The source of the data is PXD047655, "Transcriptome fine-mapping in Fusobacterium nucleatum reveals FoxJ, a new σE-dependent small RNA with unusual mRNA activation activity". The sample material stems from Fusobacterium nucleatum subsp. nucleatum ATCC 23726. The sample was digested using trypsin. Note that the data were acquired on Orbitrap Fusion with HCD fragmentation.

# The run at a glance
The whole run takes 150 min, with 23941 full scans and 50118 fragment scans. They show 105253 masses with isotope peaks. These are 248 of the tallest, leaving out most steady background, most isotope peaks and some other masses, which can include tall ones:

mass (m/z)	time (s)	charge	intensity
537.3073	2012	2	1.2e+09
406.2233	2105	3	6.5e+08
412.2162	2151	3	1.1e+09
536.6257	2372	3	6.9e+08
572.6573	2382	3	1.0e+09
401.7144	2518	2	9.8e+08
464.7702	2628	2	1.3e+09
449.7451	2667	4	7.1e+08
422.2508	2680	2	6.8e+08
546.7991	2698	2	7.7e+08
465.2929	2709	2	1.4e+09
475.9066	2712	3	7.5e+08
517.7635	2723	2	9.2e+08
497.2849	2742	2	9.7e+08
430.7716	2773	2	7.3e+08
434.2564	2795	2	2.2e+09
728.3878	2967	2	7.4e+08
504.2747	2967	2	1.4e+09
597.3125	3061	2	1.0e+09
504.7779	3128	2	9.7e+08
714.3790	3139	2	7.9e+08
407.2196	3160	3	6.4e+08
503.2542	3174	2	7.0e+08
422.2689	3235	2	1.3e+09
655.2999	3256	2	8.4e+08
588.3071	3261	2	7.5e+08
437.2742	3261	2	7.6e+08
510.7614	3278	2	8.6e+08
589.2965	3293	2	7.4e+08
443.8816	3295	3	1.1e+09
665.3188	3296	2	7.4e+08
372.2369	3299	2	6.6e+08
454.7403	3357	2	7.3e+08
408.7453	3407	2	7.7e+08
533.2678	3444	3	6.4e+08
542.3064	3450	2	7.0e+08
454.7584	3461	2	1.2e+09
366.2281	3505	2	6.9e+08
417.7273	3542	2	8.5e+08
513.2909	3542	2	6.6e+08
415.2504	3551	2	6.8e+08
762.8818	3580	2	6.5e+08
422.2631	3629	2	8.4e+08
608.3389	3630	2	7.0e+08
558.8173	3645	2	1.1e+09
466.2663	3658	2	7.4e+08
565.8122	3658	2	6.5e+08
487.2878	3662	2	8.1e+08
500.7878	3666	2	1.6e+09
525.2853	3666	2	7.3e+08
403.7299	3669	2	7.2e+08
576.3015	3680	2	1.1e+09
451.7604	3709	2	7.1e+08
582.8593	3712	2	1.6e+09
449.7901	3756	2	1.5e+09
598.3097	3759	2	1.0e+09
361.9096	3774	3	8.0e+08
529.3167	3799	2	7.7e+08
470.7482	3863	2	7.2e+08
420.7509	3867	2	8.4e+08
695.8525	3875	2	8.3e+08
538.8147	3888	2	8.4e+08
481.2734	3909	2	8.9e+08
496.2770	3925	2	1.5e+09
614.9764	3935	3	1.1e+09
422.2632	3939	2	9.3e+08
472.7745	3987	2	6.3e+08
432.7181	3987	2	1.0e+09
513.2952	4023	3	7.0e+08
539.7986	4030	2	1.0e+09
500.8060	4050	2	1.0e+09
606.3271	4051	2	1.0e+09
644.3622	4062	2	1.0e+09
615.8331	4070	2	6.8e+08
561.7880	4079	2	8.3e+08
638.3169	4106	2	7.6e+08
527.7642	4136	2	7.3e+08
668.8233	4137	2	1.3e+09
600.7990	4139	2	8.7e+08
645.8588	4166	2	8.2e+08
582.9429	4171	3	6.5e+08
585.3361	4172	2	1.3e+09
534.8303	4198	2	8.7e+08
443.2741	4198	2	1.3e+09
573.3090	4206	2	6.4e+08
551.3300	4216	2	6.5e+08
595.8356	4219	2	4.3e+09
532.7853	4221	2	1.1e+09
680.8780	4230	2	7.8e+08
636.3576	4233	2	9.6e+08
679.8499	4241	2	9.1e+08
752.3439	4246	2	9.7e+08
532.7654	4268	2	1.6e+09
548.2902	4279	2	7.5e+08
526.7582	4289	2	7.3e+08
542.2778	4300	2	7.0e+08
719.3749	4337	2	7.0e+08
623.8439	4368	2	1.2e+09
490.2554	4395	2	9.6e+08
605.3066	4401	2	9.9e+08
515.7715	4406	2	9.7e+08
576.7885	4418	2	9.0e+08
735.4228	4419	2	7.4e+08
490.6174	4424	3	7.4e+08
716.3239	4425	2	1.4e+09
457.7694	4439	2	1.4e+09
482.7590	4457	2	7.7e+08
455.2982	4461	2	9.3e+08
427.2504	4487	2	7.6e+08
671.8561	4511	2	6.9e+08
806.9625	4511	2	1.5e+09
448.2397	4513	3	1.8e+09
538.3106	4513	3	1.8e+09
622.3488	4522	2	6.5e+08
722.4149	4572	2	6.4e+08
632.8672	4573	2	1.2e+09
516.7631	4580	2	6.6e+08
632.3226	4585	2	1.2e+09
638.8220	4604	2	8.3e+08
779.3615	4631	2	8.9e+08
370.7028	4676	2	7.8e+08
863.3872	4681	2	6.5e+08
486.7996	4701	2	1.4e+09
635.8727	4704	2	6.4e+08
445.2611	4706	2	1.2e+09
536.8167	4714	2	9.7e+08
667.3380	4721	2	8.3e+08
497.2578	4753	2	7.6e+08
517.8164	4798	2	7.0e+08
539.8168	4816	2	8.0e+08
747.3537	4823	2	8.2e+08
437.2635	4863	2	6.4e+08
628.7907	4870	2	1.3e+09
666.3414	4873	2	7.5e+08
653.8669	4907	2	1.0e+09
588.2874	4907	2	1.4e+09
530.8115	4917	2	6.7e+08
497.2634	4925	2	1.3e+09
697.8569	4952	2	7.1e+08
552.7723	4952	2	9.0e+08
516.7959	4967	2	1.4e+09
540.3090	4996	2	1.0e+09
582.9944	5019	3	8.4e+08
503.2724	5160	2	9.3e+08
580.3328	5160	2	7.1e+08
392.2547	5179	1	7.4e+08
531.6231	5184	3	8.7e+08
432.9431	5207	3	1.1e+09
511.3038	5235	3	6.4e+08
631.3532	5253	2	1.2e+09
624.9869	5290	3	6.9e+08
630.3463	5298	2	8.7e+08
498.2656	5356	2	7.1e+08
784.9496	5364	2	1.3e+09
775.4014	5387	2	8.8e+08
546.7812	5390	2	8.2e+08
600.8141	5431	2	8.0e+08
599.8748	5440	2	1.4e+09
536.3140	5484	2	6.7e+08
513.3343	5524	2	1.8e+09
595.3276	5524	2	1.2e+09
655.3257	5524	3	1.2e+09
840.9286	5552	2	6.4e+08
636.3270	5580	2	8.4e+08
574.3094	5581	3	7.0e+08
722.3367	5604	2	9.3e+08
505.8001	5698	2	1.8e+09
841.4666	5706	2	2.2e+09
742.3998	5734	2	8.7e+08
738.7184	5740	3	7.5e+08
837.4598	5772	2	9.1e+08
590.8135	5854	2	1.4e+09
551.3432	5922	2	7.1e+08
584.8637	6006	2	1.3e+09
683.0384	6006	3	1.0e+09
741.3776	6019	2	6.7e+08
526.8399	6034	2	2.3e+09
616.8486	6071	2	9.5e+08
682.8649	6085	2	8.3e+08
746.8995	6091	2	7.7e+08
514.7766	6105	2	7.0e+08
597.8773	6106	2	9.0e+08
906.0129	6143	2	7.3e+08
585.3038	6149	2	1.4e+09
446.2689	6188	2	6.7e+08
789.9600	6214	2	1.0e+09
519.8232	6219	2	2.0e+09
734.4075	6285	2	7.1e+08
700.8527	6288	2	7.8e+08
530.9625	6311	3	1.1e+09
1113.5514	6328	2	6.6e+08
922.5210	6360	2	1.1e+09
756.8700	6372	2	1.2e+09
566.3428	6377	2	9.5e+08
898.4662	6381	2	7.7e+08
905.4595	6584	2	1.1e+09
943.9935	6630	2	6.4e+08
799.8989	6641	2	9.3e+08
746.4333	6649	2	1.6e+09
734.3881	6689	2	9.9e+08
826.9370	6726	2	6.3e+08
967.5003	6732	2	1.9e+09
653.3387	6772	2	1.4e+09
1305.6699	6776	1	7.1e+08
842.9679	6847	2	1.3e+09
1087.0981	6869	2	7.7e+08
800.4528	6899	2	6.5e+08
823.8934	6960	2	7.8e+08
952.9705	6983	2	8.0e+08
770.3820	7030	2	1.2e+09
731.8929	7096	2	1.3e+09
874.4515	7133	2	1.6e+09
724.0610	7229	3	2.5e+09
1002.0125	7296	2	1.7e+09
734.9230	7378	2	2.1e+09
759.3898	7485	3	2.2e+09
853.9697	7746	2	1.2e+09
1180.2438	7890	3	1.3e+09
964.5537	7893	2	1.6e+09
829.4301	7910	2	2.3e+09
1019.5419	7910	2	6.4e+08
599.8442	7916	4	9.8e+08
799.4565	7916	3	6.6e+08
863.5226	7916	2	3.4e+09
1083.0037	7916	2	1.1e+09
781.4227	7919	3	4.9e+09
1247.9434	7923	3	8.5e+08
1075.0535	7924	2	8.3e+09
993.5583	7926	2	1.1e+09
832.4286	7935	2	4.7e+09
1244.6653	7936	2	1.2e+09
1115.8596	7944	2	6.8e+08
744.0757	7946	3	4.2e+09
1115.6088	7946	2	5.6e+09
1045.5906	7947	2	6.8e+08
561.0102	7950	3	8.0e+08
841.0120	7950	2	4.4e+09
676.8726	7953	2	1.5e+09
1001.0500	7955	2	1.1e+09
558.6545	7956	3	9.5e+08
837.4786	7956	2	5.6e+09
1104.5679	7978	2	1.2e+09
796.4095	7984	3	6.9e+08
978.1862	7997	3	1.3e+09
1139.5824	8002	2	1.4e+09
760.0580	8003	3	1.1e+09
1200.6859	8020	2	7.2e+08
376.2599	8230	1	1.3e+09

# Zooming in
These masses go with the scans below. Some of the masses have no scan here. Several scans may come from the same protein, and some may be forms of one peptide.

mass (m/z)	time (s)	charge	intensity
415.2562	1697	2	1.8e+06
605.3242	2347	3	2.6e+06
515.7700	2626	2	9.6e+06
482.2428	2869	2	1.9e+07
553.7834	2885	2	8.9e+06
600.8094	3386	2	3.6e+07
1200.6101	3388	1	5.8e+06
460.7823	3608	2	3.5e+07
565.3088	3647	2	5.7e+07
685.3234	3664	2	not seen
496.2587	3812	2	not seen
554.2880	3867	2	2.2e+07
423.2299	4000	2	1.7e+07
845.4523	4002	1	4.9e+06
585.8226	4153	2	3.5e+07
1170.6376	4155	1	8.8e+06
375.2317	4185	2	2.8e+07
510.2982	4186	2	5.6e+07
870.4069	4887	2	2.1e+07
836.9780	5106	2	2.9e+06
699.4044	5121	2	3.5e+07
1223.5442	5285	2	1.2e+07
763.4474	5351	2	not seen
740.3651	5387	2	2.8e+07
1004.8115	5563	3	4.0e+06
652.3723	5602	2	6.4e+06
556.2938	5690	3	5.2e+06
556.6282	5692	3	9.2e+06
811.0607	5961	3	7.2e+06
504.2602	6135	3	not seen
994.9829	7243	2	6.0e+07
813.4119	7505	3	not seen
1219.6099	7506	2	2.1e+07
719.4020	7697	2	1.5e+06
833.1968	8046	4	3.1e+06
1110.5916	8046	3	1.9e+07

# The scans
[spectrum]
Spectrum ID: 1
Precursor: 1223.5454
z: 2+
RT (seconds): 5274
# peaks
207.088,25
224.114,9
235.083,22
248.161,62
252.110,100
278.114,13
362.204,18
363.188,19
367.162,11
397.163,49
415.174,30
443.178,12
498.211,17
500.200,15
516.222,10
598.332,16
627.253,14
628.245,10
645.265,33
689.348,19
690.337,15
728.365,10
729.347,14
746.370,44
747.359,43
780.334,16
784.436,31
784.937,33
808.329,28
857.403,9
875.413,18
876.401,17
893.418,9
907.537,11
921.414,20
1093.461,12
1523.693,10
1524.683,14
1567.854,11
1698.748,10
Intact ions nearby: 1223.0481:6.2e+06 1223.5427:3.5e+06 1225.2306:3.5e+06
Peak identities: none made
Match: unknown

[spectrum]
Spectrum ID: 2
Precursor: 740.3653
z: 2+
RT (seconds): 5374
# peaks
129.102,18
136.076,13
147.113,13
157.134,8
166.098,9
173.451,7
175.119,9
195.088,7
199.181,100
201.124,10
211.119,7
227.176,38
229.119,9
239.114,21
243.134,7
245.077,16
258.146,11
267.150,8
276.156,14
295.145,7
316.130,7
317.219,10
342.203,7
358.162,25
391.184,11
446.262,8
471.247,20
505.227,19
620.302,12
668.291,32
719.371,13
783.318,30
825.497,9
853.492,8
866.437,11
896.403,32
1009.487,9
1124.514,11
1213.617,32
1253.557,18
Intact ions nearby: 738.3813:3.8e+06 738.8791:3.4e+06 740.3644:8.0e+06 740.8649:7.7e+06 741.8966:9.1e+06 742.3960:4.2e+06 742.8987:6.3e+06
Peak identities: {"y1 +K": 147.113, "y2 +E": 276.156, "y3 +D": 391.184, "y4 +N": 505.227, "y5 +Y": 668.291, "y6 +D": 783.318, "y7 +L": 896.403, "y8 +I": 1009.487, "y9 +D": 1124.514, "y10 +E": 1253.557, "b2 +LI": 227.176, "b4 +ED": 471.247, "y1-H2O": 129.102, "y2-H2O": 258.146, "a2": 199.181, "int(DI-CO)": 201.124, "int(DI)": 229.119, "int(IE)": 243.134, "int(ED)": 245.077, "int(DIL)": 342.203, "int(IED)": 358.162, "Imm-Y": 136.076}
Match: LIEDILDYNDEK 99%

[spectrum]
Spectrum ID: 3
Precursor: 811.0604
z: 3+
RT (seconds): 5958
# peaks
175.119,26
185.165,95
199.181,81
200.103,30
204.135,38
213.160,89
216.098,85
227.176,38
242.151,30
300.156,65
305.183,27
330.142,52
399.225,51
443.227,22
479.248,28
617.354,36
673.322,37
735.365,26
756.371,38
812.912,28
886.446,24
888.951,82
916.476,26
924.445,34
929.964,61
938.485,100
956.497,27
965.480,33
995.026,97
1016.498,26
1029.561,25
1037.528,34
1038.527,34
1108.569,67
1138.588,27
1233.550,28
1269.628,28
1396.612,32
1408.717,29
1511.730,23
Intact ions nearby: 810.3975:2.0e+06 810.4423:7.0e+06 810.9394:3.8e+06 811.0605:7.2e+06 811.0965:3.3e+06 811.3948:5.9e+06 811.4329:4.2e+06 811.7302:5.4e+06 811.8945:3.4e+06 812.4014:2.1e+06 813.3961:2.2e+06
Peak identities: none made
Match: no reliable match

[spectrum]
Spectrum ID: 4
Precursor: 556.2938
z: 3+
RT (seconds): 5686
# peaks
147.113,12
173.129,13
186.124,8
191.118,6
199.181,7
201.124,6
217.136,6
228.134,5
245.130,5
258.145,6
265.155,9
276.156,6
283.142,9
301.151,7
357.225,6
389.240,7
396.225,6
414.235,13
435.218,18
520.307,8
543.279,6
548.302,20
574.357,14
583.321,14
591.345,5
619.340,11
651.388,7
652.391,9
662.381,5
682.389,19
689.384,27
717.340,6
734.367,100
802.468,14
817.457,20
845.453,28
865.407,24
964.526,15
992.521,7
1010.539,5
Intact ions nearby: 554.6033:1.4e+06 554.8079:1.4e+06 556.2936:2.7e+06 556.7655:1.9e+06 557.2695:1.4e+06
Peak identities: {"y1 +K": 147.113, "y2 +E": 276.156, "y3 +I": 389.240, "y5 +GK": 574.357, "y6 +D": 689.384, "y7 +L": 802.468, "b3 +RFM": 435.218, "b4 +I": 548.302, "b5 +A": 619.340, "b6 +D": 734.367, "b7 +M": 865.407, "y2-H2O": 258.145, "b6-NH3": 717.340, "a4": 520.307, "a5": 591.345, "int(GK)": 186.124, "int(DGK)": 301.151, "int(LDGK)": 414.235}
Match: RFMIADMLDGKIEK 99%

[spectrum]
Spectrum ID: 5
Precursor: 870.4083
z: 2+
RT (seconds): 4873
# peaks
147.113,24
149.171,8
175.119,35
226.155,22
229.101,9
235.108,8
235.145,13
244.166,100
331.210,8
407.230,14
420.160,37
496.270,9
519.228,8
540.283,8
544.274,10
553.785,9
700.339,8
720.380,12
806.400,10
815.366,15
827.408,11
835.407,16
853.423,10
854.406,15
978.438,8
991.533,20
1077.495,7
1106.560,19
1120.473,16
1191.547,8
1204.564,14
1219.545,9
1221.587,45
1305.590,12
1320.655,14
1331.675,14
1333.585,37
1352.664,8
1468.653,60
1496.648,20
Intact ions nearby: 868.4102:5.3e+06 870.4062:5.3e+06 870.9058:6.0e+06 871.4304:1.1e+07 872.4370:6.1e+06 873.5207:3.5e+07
Peak identities: {"y1 +K": 147.113, "y2 +P": 244.166, "y3 +Y": 407.230, "y8": 991.533, "y8++": 496.270, "y9 +D": 1106.560, "y9++": 553.785, "y10 +D": 1221.587, "y11 +V": 1320.655, "b3 +C(+39.99)LY": 420.160, "b4 +V": 519.228, "b9": 1120.473, "b10 +V": 1219.545, "b11 +N": 1333.585, "b12 +Y": 1496.648, "y2-H2O": 226.155, "y10-NH3": 1204.564, "a2": 229.101, "a10": 1191.547, "a11": 1305.590, "a12": 1468.653}
Match: C(+39.99)LYVDDTNRVNYPK 70%

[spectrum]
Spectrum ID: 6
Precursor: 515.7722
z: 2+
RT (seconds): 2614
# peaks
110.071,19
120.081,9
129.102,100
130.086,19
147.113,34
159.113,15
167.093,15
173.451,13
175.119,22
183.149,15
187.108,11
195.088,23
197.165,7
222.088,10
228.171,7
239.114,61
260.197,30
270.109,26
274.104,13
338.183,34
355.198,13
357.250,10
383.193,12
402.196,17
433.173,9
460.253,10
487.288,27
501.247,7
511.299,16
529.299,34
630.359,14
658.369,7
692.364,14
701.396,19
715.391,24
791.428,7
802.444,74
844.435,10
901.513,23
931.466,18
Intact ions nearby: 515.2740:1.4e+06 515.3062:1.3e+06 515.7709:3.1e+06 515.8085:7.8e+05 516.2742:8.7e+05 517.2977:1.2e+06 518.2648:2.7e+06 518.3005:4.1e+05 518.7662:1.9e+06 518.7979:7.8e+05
Peak identities: {"y1 +K": 147.113, "y2 +I": 260.197, "y5 +GGH": 511.299, "y6 +F": 658.369, "y7 +G": 715.391, "y8 +E": 844.435, "y9 +S": 931.466, "b2 +VS": 187.108, "y1-H2O": 129.102, "y1-NH3": 130.086, "a2": 159.113, "int(SEG)": 274.104, "Imm-H": 110.071, "Imm-F": 120.081}
Match: VSEGFGGHIK 99%
Another precursor seems to contribute: THVYPGDIK (2+, m/z 515.27): b2 239.114, b3 338.183, b4 501.247, y5 529.299, y6 692.364, y7 791.428

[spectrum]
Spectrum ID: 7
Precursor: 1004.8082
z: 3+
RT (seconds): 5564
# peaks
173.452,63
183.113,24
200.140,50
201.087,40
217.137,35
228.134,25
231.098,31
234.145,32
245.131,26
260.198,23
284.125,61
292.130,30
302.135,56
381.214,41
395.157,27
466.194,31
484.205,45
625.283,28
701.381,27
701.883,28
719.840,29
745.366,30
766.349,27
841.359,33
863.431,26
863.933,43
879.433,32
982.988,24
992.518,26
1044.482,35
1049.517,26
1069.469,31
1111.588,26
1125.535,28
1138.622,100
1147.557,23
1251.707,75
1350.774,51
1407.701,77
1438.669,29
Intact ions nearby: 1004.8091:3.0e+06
Peak identities: none made
Match: no confident match

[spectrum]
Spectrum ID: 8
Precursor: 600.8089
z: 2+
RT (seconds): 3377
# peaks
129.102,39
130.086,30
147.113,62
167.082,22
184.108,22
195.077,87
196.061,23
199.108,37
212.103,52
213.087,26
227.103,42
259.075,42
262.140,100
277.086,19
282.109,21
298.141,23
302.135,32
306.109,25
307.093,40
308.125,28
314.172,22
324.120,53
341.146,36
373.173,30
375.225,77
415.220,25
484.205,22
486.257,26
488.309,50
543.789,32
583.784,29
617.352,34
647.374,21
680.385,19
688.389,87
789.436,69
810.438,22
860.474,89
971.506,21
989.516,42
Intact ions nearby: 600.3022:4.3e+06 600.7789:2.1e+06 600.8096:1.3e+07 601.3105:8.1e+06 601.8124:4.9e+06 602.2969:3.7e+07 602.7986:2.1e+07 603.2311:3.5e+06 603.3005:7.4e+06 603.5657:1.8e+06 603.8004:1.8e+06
Peak identities: {"y1 +K": 147.113, "y2 +D": 262.140, "y3 +I": 375.225, "y4 +I": 488.309, "y5 +E": 617.352, "y6 +A": 688.389, "y7 +T": 789.436, "y8 +A": 860.474, "y9 +E": 989.516, "y10++ +P": 543.789, "b2 +NP": 212.103, "b3 +E": 341.146, "y1-H2O": 129.102, "y1-NH3": 130.086, "y9-H2O": 971.506, "y9-H2O++": 486.257, "b2-NH3": 195.077, "b3-NH3": 324.120, "a2": 184.108, "int(PE-CO)": 199.108, "int(PE)": 227.103, "int(PEA)": 298.141, "int(EAT)": 302.135, "int(AEI)": 314.172, "int(EATA)": 373.173, "int(TAEI)": 415.220}
Match: NPEATAEIIDK 99%

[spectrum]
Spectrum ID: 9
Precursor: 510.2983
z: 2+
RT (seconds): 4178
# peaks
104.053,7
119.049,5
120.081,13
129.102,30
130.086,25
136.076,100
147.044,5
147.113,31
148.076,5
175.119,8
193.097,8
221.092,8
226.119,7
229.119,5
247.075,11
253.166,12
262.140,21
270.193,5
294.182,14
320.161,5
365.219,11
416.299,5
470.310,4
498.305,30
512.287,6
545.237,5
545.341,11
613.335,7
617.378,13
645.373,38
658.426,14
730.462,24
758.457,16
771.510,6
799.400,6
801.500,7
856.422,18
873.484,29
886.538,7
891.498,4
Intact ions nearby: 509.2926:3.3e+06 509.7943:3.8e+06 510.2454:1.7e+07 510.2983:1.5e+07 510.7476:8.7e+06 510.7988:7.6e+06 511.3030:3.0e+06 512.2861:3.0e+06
Peak identities: {"y1 +K": 147.113, "y2 +D": 262.140, "b2 +IR": 270.193, "b4 +VE": 498.305, "b5 +F": 645.373, "b6 +L": 758.457, "b7 +D": 873.484, "y1-H2O": 129.102, "y1-NH3": 130.086, "b2-NH3": 253.166, "a4": 470.310, "a5": 617.378, "a6": 730.462, "Imm-F": 120.081}
Match: IRVEFLDK 99%
Another precursor seems to contribute: YGGETFAFK (2+, m/z 510.25): b2 221.092, y2 294.182, y3 365.219, y4 512.287, y5 613.335, y7 799.400, y8 856.422

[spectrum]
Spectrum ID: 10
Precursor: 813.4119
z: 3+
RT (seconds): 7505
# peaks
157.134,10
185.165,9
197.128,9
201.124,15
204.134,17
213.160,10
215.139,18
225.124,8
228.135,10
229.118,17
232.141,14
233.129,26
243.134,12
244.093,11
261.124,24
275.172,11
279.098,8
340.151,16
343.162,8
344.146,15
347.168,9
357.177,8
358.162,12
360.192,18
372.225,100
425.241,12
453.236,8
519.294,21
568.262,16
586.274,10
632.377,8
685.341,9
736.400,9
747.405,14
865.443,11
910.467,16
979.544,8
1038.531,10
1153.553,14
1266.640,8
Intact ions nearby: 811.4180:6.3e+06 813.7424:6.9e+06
Peak identities: {"y2 +GK": 204.134, "y3 +A": 275.172, "y4 +P": 372.225, "y5 +F": 519.294, "y6 +L": 632.377, "y7 +D": 747.405, "y10 +GAY": 1038.531, "y11 +D": 1153.553, "y12 +I": 1266.640, "b2 +EL": 243.134, "b3 +D": 358.162, "b5 +ID": 586.274, "b6 +V": 685.341, "b2-H2O": 225.124, "b3-H2O": 340.151, "b4-H2O": 453.236, "b5-H2O": 568.262, "a2": 215.139, "int(VI-CO)": 185.165, "int(LD-CO)": 201.124, "int(VI)": 213.160, "int(VQ)": 228.135, "int(LD)": 229.118, "int(PY-CO)": 233.129, "int(DGA)": 244.093, "int(PY)": 261.124, "int(YD)": 279.098, "int(DVQ)": 343.162, "int(DID)": 344.146, "int(IDGA)": 357.177, "int(PYV)": 360.192}
Match: ELDIDVQPYVIDGAYDLFPAGK 99%

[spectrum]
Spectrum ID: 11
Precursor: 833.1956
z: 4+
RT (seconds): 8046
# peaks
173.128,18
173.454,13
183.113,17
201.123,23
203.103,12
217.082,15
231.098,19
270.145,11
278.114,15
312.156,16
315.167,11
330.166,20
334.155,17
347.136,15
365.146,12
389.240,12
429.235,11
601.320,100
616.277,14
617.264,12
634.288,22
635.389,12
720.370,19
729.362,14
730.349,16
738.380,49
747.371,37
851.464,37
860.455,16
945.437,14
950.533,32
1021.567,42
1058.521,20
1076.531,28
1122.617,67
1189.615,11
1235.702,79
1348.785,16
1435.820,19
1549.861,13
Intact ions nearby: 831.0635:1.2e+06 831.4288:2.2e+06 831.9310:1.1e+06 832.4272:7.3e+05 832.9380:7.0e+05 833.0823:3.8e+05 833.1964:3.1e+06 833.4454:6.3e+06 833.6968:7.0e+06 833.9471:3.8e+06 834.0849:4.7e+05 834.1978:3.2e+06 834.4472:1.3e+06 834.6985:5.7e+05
Peak identities: {"y3 +LEK": 389.240, "y5 +PD": 601.320, "y6 +H": 738.380, "y7 +I": 851.464, "y8 +V": 950.533, "y9 +A": 1021.567, "y10 +T": 1122.617, "y11 +L": 1235.702, "y12 +I": 1348.785, "y13 +S": 1435.820, "y14 +N": 1549.861, "b2 +IS": 201.123, "b6": 634.288, "b7 +L": 747.371, "b8 +I": 860.455, "b10 +SE": 1076.531, "b11 +I": 1189.615, "y6-H2O": 720.370, "b2-H2O": 183.113, "b3-H2O": 270.145, "b6-H2O": 616.277, "b6-NH3": 617.264, "b7-H2O": 729.362, "b7-NH3": 730.349, "b10-H2O": 1058.521, "a2": 173.128, "int(TE-CO)": 203.103, "int(SE)": 217.082, "int(TE)": 231.098, "int(YN)": 278.114, "int(ISE-H2O)": 312.156, "int(NSI)": 315.167, "int(ISE)": 330.166, "int(MTN)": 347.136, "int(YNS)": 365.146, "int(SEIV)": 429.235}
Match: ISSMTNLISEIVVTEYNSILTAVIHPDLEK 99%

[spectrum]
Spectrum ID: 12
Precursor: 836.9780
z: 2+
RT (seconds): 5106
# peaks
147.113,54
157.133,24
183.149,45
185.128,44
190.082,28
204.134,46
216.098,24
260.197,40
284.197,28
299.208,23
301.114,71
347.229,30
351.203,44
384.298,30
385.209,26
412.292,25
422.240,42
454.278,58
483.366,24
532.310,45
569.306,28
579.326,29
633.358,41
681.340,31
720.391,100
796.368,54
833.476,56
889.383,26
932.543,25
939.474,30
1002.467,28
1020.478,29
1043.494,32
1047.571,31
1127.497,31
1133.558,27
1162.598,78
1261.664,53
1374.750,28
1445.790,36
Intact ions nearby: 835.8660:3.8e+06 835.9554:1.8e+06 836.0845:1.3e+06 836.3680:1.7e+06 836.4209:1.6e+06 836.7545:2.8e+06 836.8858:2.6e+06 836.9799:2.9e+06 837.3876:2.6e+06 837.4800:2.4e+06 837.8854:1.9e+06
Peak identities: {"y1 +K": 147.113, "y2 +L": 260.197, "y3 +S": 347.229, "y5 +GQ": 532.310, "y6 +T": 633.358, "y7 +S": 720.391, "y8 +I": 833.476, "y9 +V": 932.543, "y10 +D": 1047.571, "y11 +D": 1162.598, "y12 +V": 1261.664, "y13 +L": 1374.750, "y14 +A": 1445.790, "b3 +KVA": 299.208, "b4 +L": 412.292, "a4": 384.298, "int(AL-CO)": 157.133, "int(AL)": 185.128, "int(QS)": 216.098, "int(VAL)": 284.197}
Match: KVALVDDVISTGQSLK 99%

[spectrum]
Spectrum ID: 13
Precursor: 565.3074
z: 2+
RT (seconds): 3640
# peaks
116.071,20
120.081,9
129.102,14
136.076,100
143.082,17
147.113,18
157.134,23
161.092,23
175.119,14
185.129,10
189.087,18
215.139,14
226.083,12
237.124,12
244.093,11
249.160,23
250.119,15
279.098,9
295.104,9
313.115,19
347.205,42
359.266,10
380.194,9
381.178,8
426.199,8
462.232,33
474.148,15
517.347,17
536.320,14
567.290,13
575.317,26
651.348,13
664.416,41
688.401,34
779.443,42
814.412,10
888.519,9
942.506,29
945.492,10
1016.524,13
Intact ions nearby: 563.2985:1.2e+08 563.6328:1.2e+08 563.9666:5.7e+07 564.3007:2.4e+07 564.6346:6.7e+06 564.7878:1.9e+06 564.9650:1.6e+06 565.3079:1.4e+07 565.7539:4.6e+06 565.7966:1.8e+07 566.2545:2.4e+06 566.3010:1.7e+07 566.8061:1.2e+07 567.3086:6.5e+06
Peak identities: {"y1 +K": 147.113, "y3 +LV": 359.266, "y8": 945.492, "y9 +A": 1016.524, "b2 +IA": 185.129, "y1-H2O": 129.102, "a2": 157.134}
Match: IADDNEILVK 90%
Another precursor seems to contribute: STYDFTLRK (2+, m/z 565.80): b2 189.087, y4 517.347, y5 664.416, y6 779.443, y7 942.506

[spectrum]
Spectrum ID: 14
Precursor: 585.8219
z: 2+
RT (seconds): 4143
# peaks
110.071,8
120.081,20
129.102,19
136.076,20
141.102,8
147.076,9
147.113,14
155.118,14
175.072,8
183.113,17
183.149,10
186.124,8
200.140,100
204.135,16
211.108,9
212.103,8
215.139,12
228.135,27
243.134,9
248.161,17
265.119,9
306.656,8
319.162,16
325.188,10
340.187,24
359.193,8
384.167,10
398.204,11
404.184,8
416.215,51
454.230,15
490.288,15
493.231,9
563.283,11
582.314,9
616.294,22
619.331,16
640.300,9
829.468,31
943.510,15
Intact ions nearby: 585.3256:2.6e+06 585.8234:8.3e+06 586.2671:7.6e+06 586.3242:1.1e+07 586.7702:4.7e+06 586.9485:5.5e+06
Peak identities: {"y1 +K": 147.113, "y2 +T": 248.161, "y4 +IE": 490.288, "y5 +E": 619.331, "y7 +PI": 829.468, "y8 +N": 943.510, "b2 +NI": 228.135, "y1-H2O": 129.102, "y3-H2O": 359.193, "b2-NH3": 211.108, "a2": 200.140, "int(INP)": 325.188, "int(PIE)": 340.187, "int(NPIE)": 454.230, "int(PIEIE)": 582.314}
Match: NINPIEIETK 99%

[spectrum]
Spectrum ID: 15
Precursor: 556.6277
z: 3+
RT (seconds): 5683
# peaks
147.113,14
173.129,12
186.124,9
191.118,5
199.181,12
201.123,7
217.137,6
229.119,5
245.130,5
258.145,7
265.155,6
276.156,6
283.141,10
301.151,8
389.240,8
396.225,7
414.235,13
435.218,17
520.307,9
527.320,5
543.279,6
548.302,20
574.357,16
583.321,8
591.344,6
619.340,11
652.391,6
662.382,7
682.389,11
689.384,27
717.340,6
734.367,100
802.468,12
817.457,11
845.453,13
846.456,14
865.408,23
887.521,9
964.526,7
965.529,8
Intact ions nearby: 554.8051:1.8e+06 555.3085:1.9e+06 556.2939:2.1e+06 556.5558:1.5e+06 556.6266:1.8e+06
Peak identities: {"y1 +K": 147.113, "y2 +E": 276.156, "y3 +I": 389.240, "y5 +GK": 574.357, "y6 +D": 689.384, "y7 +L": 802.468, "b3 +RFM": 435.218, "b4 +I": 548.302, "b5 +A": 619.340, "b6 +D": 734.367, "b7 +M": 865.408, "y2-H2O": 258.145, "b6-NH3": 717.340, "a4": 520.307, "a5": 591.344, "int(GK)": 186.124, "int(LD-CO)": 201.123, "int(MI-CO)": 217.137, "int(LD)": 229.119, "int(MI)": 245.130, "int(DGK)": 301.151, "int(LDGK)": 414.235}
Match: RFMIADMLDGKIEK at M+1 99%

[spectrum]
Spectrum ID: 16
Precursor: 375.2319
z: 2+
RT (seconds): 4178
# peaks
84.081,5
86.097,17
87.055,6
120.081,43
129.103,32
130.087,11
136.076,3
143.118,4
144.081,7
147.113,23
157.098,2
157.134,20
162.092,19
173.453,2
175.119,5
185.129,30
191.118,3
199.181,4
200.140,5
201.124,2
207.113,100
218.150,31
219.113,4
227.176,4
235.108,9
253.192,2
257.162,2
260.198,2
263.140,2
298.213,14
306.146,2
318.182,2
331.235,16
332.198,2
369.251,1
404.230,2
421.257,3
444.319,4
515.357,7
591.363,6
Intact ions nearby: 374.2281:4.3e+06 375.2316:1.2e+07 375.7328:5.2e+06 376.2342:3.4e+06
Peak identities: {"y1 +K": 147.113, "y2 +A": 218.150, "y3 +L": 331.235, "y4 +I": 444.319, "y5 +A": 515.357, "b2 +SF": 235.108, "b3 +A": 306.146, "y1-H2O": 129.103, "y1-NH3": 130.087, "y2-H2O": 200.140, "y2-NH3": 201.124, "a2": 207.113, "int(AI-CO)": 157.134, "int(AI)": 185.129, "int(FA-CO)": 191.118, "int(IL-CO)": 199.181, "int(FA)": 219.113, "int(IL)": 227.176, "int(AIL)": 298.213, "int(FAI)": 332.198, "int(AILA)": 369.251, "Imm-K-NH3": 84.081, "Imm-L/I": 86.097, "Imm-F": 120.081}
Match: SFAILAK 50%; SFAIIAK 50%
Mass alone cannot separate the I and L versions.

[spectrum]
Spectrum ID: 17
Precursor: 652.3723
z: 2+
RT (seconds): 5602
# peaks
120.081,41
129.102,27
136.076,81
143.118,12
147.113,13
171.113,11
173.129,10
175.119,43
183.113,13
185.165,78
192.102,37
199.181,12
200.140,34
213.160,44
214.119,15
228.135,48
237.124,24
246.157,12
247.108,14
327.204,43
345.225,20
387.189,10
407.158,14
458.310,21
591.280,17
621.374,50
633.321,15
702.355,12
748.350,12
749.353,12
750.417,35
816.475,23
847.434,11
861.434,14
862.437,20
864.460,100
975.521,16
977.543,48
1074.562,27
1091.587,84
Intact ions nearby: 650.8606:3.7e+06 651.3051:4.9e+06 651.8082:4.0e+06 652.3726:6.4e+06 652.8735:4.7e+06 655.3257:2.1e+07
Peak identities: {"y1 +R": 175.119, "y2 +A": 246.157, "y3 +V": 345.225, "y4 +I": 458.310, "y5 +Y": 621.374, "y6 +E": 750.417, "y7 +N": 864.460, "y8 +L": 977.543, "y9 +N": 1091.587, "b2 +VL": 213.160, "b3 +N": 327.204, "y7-NH3": 847.434, "y9-NH3": 1074.562, "a2": 185.165, "int(VA-CO)": 143.118, "int(VA)": 171.113, "int(LN-CO)": 200.140, "int(LN)": 228.135, "int(NEY)": 407.158, "Imm-Y": 136.076}
Match: VLNLNEYIVAR 99%
Another precursor seems to contribute: GVGLLLDESIER (2+, m/z 650.86): b3 214.119, y5 633.321, y6 748.350, y7 861.434

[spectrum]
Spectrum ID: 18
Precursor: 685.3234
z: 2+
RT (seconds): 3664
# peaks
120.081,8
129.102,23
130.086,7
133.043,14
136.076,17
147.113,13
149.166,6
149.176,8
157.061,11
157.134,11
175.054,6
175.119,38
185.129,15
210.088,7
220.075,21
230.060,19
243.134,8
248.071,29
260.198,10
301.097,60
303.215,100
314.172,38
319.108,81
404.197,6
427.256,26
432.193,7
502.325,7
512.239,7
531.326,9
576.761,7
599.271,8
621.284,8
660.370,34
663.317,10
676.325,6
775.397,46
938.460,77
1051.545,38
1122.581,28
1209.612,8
Peak identities: {"y1 +R": 175.119, "y2 +K": 303.215, "y4 +ID": 531.326, "y5 +E": 660.370, "y6 +D": 775.397, "y7 +Y": 938.460, "y8 +L": 1051.545, "y9 +A": 1122.581, "y10 +S": 1209.612, "b2 +C(+57.02)S": 248.071, "b3 +A": 319.108, "b4 +L": 432.193, "b2-H2O": 230.060, "b3-H2O": 301.097, "a1": 133.043, "a2": 220.075, "a4": 404.197, "precursor-H2O++": 676.325, "int(AL-CO)": 157.134, "int(AL)": 185.129, "int(EI)": 243.134, "Imm-Y": 136.076}
Match: C(+57.02)SALYDEIDKR 99%

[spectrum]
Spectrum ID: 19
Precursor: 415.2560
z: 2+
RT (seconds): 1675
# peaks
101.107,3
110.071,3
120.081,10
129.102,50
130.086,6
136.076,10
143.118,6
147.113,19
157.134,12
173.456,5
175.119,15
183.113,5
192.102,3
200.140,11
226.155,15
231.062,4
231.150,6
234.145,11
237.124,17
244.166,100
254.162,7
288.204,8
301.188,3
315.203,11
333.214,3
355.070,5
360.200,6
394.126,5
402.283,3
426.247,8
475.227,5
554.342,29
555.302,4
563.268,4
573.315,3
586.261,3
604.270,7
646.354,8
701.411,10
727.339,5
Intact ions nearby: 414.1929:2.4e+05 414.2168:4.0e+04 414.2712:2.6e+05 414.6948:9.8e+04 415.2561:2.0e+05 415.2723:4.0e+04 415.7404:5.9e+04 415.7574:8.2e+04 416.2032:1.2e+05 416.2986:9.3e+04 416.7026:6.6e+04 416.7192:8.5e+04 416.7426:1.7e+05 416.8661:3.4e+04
Peak identities: {"y1 +K": 147.113, "y3 +PG": 301.188, "y5 +PR": 554.342, "y6 +F": 701.411, "y1-H2O": 129.102, "y1-NH3": 130.086, "a1": 101.107, "Imm-F": 120.081}
Match: KFPRPGK 95%

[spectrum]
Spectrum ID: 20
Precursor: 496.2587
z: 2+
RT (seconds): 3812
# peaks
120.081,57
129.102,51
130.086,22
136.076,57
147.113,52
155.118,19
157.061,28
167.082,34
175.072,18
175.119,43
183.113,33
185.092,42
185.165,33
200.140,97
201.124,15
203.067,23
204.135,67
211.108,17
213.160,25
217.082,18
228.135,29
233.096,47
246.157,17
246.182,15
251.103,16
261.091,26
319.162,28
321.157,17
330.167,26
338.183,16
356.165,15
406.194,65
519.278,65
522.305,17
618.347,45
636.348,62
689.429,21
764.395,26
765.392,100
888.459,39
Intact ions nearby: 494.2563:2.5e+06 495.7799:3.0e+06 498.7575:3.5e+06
Peak identities: {"y1 +K": 147.113, "y2 +G": 204.135, "y3 +N(+0.98)": 319.162, "y4 +S": 406.194, "y5 +L": 519.278, "y6 +V": 618.347, "b2 +EM": 261.091, "y1-H2O": 129.102, "y1-NH3": 130.086, "b3-H2O": 356.165, "a2": 233.096}
Match: EMIVLSN(+0.98)GK 99%

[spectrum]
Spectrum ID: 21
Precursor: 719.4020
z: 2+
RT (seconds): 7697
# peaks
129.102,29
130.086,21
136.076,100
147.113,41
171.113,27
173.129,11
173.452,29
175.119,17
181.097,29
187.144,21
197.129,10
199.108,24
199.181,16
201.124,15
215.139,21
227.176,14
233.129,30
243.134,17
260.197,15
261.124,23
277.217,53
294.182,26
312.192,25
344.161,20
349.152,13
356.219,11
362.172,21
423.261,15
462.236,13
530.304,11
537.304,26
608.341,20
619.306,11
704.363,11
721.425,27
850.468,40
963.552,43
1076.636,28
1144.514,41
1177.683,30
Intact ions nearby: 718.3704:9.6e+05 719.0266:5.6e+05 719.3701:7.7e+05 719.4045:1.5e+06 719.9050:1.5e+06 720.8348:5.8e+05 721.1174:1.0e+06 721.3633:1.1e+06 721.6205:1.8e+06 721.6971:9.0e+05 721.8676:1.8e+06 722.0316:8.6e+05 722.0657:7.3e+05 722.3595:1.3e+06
Peak identities: {"y1 +K": 147.113, "y2 +I": 260.197, "y3 +Y": 423.261, "y4 +N": 537.304, "y5 +A": 608.341, "y6 +L": 721.425, "y7 +E": 850.468, "y8 +L": 963.552, "y9 +L": 1076.636, "y10 +T": 1177.683, "b2 +YP": 261.124, "b3 +T": 362.172, "y1-H2O": 129.102, "y1-NH3": 130.086, "y9-NH3++": 530.304, "b3-H2O": 344.161, "a2": 233.129, "int(PT-CO)": 171.113, "int(PT-H2O)": 181.097, "int(TL-CO)": 187.144, "int(TL-H2O)": 197.129, "int(PT)": 199.108, "int(LL-CO)": 199.181, "int(TL)": 215.139, "int(LL)": 227.176, "int(LE)": 243.134, "int(PTL-H2O)": 294.182, "int(PTL)": 312.192, "int(ANY)": 349.152, "int(LLE)": 356.219, "int(LANY)": 462.236, "Imm-Y": 136.076}
Match: YPTLLELANYIK 99%

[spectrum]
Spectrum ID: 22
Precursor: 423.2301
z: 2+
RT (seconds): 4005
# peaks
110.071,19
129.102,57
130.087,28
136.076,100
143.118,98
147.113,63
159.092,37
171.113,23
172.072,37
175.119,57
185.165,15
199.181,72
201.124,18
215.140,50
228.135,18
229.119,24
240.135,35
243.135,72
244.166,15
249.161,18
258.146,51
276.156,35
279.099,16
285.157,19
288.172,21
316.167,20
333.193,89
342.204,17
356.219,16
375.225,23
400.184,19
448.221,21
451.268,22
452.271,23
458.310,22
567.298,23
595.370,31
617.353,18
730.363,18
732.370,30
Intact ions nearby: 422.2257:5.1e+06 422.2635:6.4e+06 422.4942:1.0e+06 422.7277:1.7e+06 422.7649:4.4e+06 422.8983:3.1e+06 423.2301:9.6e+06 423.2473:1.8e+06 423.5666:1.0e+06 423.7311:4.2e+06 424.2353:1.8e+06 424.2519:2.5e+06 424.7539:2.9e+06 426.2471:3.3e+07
Peak identities: {"y1 +K": 147.113, "y2 +W": 333.193, "y3 +D": 448.221, "y6 +GNL": 732.370, "b2 +IG": 171.113, "b3 +N": 285.157, "y1-H2O": 129.102, "y1-NH3": 130.087, "y2-NH3": 316.167, "a2": 143.118, "int(GNLD)": 400.184, "Imm-W": 159.092}
Match: IGNLDWK 99%

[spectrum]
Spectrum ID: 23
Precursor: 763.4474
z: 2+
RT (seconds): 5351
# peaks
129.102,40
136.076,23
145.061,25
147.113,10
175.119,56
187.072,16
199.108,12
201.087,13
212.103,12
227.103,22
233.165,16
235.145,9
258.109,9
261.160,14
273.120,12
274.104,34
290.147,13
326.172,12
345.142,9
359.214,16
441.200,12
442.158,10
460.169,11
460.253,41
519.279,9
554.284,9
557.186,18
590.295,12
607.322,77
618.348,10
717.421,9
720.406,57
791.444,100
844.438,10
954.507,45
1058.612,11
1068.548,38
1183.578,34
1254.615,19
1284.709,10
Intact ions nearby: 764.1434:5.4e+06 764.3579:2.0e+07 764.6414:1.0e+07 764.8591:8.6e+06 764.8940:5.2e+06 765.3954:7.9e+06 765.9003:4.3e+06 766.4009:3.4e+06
Peak identities: {"y1 +K": 147.113, "y5": 519.279, "y6 +V": 618.348, "y10": 1058.612, "y12 +PE": 1284.709, "y1-H2O": 129.102}
Match: KLPEVDLIVTAEAK 90%
Another precursor seems to contribute: SGEADNYAIFGIDR (2+, m/z 764.36): b2 145.061, y1 175.119, b3 274.104, y2 290.147, b4 345.142, b5 460.169, y4 460.253, y5 607.322, y6 720.406, y7 791.444, y8 954.507, y9 1068.548, y10 1183.578, y11 1254.615

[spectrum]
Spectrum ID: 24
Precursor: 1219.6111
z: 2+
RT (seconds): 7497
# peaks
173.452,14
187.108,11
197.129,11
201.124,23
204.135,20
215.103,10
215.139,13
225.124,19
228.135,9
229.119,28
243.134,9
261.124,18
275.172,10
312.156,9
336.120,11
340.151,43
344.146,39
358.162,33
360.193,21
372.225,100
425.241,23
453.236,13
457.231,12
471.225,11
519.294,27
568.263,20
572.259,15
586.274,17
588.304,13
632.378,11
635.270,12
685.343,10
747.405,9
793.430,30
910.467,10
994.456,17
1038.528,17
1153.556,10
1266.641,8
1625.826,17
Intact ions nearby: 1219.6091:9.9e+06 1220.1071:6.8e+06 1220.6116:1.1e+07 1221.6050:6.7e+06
Same neutral mass as scan 10, at another charge and at about the same time. The peaks in common include scan 10's y3, y4, y5, y6, y7, y10, y11 and y12.
Peak identities: {"y2 +GK": 204.135, "y3 +A": 275.172, "y4 +P": 372.225, "y5 +F": 519.294, "y6 +L": 632.378, "y7 +D": 747.405, "y10 +GAY": 1038.528, "y11 +D": 1153.556, "y12 +I": 1266.641, "y15 +PYV": 1625.826, "b2 +EL": 243.134, "b3 +D": 358.162, "b5 +ID": 586.274, "b6 +V": 685.343, "y2-NH3": 187.108, "b2-H2O": 225.124, "b3-H2O": 340.151, "b4-H2O": 453.236, "b5-H2O": 568.263, "a2": 215.139, "int(LD-CO)": 201.124, "int(DV)": 215.103, "int(VQ)": 228.135, "int(LD)": 229.119, "int(PY)": 261.124, "int(DID)": 344.146, "int(PYV)": 360.193, "int(LDID)": 457.231, "int(PYVID)": 588.304}
Match: ELDIDVQPYVIDGAYDLFPAGK 99%

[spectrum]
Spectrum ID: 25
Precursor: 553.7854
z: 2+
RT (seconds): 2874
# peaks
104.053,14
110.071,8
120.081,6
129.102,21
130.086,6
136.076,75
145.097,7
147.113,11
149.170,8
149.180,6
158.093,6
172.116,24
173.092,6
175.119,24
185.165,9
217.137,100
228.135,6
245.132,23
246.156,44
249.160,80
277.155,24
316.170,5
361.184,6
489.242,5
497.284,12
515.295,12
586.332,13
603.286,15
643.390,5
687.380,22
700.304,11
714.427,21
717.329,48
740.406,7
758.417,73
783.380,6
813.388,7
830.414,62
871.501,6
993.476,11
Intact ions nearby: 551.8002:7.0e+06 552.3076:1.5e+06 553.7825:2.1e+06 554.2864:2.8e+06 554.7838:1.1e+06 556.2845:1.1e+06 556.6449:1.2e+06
Peak identities: {"y1 +R": 175.119, "y2 +A": 246.156, "y3 +D": 361.184, "y4 +Q": 489.242, "y5 +N": 603.286, "y6 +N": 717.329, "y7 +L": 830.414, "y8 +Y": 993.476, "b2 +LY": 277.155, "y1-NH3": 158.093, "y6-NH3": 700.304, "y7-NH3": 813.388, "a2": 249.160, "int(LN)": 228.135, "Imm-Y": 136.076}
Match: LYLNNQDAR 99%

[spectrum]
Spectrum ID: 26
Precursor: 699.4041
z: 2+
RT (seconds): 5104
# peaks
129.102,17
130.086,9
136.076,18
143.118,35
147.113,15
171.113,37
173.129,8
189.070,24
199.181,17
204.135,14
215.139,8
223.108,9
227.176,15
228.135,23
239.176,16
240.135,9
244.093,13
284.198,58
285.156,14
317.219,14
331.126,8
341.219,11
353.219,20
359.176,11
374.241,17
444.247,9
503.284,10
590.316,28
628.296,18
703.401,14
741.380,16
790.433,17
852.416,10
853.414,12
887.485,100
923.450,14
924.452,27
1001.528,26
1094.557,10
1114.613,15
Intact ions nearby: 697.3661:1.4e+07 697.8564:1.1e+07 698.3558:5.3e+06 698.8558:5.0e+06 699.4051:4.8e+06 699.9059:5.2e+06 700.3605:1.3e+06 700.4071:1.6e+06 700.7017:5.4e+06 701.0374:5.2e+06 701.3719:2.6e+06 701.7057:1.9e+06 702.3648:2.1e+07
Peak identities: {"y1 +K": 147.113, "y3 +NI": 374.241, "y4 +E": 503.284, "y5 +S": 590.316, "y6 +L": 703.401, "y7 +S": 790.433, "y8 +P": 887.485, "y8++": 444.247, "y9 +N": 1001.528, "y10 +L": 1114.613, "b2 +GI": 171.113, "b3 +I": 284.198, "y1-H2O": 129.102, "y1-NH3": 130.086, "a2": 143.118, "int(II-CO)": 199.181, "int(II)": 227.176, "int(LN)": 228.135, "int(EN)": 244.093, "int(SEN)": 331.126, "int(ILN)": 341.219, "int(PSLSEN)": 628.296}
Match: GIILNPSLSENIK 99%

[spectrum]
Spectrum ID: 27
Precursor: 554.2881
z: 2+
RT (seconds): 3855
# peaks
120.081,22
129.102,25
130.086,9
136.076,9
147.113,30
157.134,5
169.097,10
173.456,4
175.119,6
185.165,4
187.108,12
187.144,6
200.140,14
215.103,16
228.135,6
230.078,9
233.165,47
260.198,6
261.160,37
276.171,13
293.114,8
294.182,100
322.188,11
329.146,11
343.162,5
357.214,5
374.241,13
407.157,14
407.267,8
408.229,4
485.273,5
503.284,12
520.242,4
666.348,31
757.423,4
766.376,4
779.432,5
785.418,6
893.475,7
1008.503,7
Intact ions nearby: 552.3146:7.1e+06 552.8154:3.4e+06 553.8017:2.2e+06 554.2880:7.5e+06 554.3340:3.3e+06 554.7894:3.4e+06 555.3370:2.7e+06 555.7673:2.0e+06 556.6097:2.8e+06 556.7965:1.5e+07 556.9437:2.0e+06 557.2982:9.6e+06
Peak identities: {"y1 +K": 147.113, "y2 +L": 260.198, "y3 +N": 374.241, "y4 +E": 503.284, "y5 +Y": 666.348, "y6 +I": 779.432, "y7 +N": 893.475, "y8 +D": 1008.503, "b2 +VD": 215.103, "b3 +N": 329.146, "y1-H2O": 129.102, "y1-NH3": 130.086, "y3-NH3": 357.214, "y4-H2O": 485.273, "a2": 187.108, "int(DNI)": 343.162, "int(YEN)": 407.157, "int(NIYE)": 520.242, "Imm-Y": 136.076}
Match: VDNIYENLK 99%

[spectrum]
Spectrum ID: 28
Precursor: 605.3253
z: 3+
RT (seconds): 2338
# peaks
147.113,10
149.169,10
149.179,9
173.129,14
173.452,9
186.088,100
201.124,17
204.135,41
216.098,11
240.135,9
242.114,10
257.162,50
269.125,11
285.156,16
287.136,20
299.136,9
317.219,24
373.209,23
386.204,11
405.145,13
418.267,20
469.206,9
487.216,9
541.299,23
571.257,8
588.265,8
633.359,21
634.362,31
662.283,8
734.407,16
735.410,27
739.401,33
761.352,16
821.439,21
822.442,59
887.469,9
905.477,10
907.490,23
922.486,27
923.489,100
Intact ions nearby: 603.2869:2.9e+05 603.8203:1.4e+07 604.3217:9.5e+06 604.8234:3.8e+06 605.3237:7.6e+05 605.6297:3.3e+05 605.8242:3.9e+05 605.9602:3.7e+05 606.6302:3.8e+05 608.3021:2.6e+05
Peak identities: none made
Match: unidentified
Some peaks fit a peptide that may have been co-isolated: GGAVTSTGSATIGK (2+, m/z 603.82): y1 147.113, b3 186.088, y2 204.135, b4 285.156, y3 317.219, b5 386.204, y4 418.267, y7 633.359, y8 734.407, y9 821.439, y10 922.486

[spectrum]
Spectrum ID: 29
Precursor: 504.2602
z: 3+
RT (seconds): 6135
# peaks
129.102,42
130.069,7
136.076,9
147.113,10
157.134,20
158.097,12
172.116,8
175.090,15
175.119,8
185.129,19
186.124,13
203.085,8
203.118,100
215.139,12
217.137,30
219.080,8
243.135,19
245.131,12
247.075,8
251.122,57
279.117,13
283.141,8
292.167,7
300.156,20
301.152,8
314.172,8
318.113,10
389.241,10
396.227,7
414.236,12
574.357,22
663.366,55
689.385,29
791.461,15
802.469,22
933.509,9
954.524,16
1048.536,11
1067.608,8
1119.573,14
Compared with scan 4, this peptide measures about 156.10 Da lighter. Shared peaks include that scan's y1, y3, y5, y6 and y7. Shifted by that mass: that scan's b3 to 279.117 (b2 here).
Peak identities: {"y1 +K": 147.113, "y3 +IE": 389.241, "y5 +GK": 574.357, "y6 +D": 689.385, "y7 +L": 802.469, "y8 +M": 933.509, "y9 +D": 1048.536, "y10 +A": 1119.573, "b2 +FM": 279.117, "y1-H2O": 129.102, "y2-NH3++": 130.069, "a2": 251.122, "int(IAD)": 300.156, "int(DGK)": 301.152, "int(ADM)": 318.113, "int(LDGK)": 414.236}
Match: FMIADMLDGKIEK 99%
Another precursor seems to contribute: MALELYKPFIMR (3+, m/z 504.61): y1 175.119, b2 203.085, y5 663.366, y6 791.461, y7 954.524, y8 1067.608

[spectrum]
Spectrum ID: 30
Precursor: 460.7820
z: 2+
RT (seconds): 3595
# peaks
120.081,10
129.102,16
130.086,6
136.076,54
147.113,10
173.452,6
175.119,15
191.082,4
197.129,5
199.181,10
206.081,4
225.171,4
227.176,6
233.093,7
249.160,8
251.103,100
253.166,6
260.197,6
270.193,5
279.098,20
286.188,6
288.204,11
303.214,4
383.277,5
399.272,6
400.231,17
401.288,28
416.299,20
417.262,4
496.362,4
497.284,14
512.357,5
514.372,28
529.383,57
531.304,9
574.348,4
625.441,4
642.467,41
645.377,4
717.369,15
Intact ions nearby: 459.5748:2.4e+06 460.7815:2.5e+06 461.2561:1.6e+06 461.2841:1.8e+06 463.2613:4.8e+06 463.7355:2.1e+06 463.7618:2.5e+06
Peak identities: {"y1 +K": 147.113, "y2 +R": 303.214, "y3 +L": 416.299, "y4 +I": 529.383, "y5 +I": 642.467, "b2 +DY": 279.098, "y1-H2O": 129.102, "y1-NH3": 130.086, "y2-NH3": 286.188, "y3-NH3": 399.272, "y4-NH3": 512.357, "y5-NH3": 625.441, "a2": 251.103, "int(II-CO)": 199.181, "int(II)": 227.176, "int(LR)": 270.193, "int(ILR)": 383.277, "int(IILR)": 496.362, "Imm-Y": 136.076}
Match: DYIILRK 99%

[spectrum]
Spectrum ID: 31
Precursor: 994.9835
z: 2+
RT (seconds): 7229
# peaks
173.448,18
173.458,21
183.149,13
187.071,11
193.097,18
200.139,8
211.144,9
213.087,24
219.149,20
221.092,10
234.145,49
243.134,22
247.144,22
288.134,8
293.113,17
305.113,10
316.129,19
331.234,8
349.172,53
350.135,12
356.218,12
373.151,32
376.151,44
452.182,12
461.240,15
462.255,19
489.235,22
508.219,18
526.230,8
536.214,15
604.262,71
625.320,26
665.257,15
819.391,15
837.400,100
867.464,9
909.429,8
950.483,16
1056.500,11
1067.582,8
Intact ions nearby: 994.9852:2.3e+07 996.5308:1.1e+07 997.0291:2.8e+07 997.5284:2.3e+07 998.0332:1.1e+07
Peak identities: {"y3 +ALK": 331.234, "y7": 867.464, "y9 +SI": 1067.582, "b2 +FV": 247.144, "a2": 219.149}
Match: FVIC(+57.02)GC(+57.02)GQSIYEMLALK 90%

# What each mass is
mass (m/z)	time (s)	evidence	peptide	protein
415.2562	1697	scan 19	KFPRPGK	Putative acyl carrier protein (D5RCH5)
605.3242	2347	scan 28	not assigned	-
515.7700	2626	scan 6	VSEGFGGHIK	Putative acyl carrier protein (D5RCH5)
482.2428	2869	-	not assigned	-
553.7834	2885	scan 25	LYLNNQDAR	Phosphoribosyl transferase domain protein (D5RAA9)
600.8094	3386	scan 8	NPEATAEIIDK	Putative acyl carrier protein (D5RCH5)
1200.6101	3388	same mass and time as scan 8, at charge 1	NPEATAEIIDK	Putative acyl carrier protein (D5RCH5)
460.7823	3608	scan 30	DYIILRK	UDP-2,4-diacetamido-2,4, 6-trideoxy-beta-L-altropyranose hydrolase (D5RFF9)
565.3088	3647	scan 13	IADDNEILVK	Putative acyl carrier protein (D5RCH5)
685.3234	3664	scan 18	C(+57.02)SALYDEIDKR	UDP-2,4-diacetamido-2,4, 6-trideoxy-beta-L-altropyranose hydrolase (D5RFF9)
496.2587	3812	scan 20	EMIVLSN(+0.98)GK	Putative acyl carrier protein (D5RCH5)
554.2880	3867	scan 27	VDNIYENLK	Putative acyl carrier protein (D5RCH5)
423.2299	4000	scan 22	IGNLDWK	Putative acyl carrier protein (D5RCH5)
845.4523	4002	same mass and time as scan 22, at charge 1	IGNLDWK	Putative acyl carrier protein (D5RCH5)
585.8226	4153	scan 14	NINPIEIETK	Putative acyl carrier protein (D5RCH5)
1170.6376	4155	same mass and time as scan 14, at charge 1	NINPIEIETK	Putative acyl carrier protein (D5RCH5)
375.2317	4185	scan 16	SFAILAK (I or L uncertain)	Putative acyl carrier protein (D5RCH5)
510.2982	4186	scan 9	IRVEFLDK	Putative acyl carrier protein (D5RCH5)
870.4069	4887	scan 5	C(+39.99)LYVDDTNRVNYPK (uncertain)	UDP-2,4-diacetamido-2,4, 6-trideoxy-beta-L-altropyranose hydrolase (D5RFF9), if the peptide is right
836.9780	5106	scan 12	KVALVDDVISTGQSLK	Phosphoribosyl transferase domain protein (D5RAA9)
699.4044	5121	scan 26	GIILNPSLSENIK	UDP-2,4-diacetamido-2,4, 6-trideoxy-beta-L-altropyranose hydrolase (D5RFF9)
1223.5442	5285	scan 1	not assigned	-
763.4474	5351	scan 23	KLPEVDLIVTAEAK	Phosphoribosyl transferase domain protein (D5RAA9)
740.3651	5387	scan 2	LIEDILDYNDEK	UDP-2,4-diacetamido-2,4, 6-trideoxy-beta-L-altropyranose hydrolase (D5RFF9)
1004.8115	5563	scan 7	not assigned	-
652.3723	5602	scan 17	VLNLNEYIVAR	Phosphoribosyl transferase domain protein (D5RAA9)
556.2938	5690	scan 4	RFMIADMLDGKIEK	Putative acyl carrier protein (D5RCH5)
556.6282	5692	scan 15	RFMIADMLDGKIEK at M+1	Putative acyl carrier protein (D5RCH5)
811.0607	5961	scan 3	not assigned	-
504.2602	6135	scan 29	FMIADMLDGKIEK	Putative acyl carrier protein (D5RCH5)
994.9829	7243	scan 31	FVIC(+57.02)GC(+57.02)GQSIYEMLALK	UDP-2,4-diacetamido-2,4, 6-trideoxy-beta-L-altropyranose hydrolase (D5RFF9)
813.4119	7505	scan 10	ELDIDVQPYVIDGAYDLFPAGK	Putative acyl carrier protein (D5RCH5)
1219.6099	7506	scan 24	ELDIDVQPYVIDGAYDLFPAGK	Putative acyl carrier protein (D5RCH5)
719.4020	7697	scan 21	YPTLLELANYIK	Putative acyl carrier protein (D5RCH5)
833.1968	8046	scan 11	ISSMTNLISEIVVTEYNSILTAVIHPDLEK	Putative acyl carrier protein (D5RCH5)
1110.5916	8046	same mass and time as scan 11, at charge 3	ISSMTNLISEIVVTEYNSILTAVIHPDLEK	Putative acyl carrier protein (D5RCH5)

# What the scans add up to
- Scans 2, 18, 26, 30 and 31: 5 peptides of UDP-2,4-diacetamido-2,4, 6-trideoxy-beta-L-altropyranose hydrolase (HMPREF0397_1944, D5RFF9). These scans cover residues 24-34, 113-125, 137-143, 227-243 and 267-278 of its 315 residues. Scan 5 may belong here too.
- Scans 4, 6, 8, 9, 10, 11, 13, 14, 15, 16, 19, 20, 21, 22, 24, 27 and 29: 15 peptides of Putative acyl carrier protein (HMPREF0397_0910, D5RCH5). These scans cover residues 283-292, 353-362, 373-383, 408-456, 462-470, 507-520, 586-597, 605-611 and 756-799 of its 828 residues.
- Scans 12, 17, 23 and 25: 4 peptides of Phosphoribosyl transferase domain protein (HMPREF0397_0144, D5RAA9). These scans cover residues 48-61, 72-82, 108-116 and 122-137 of its 177 residues.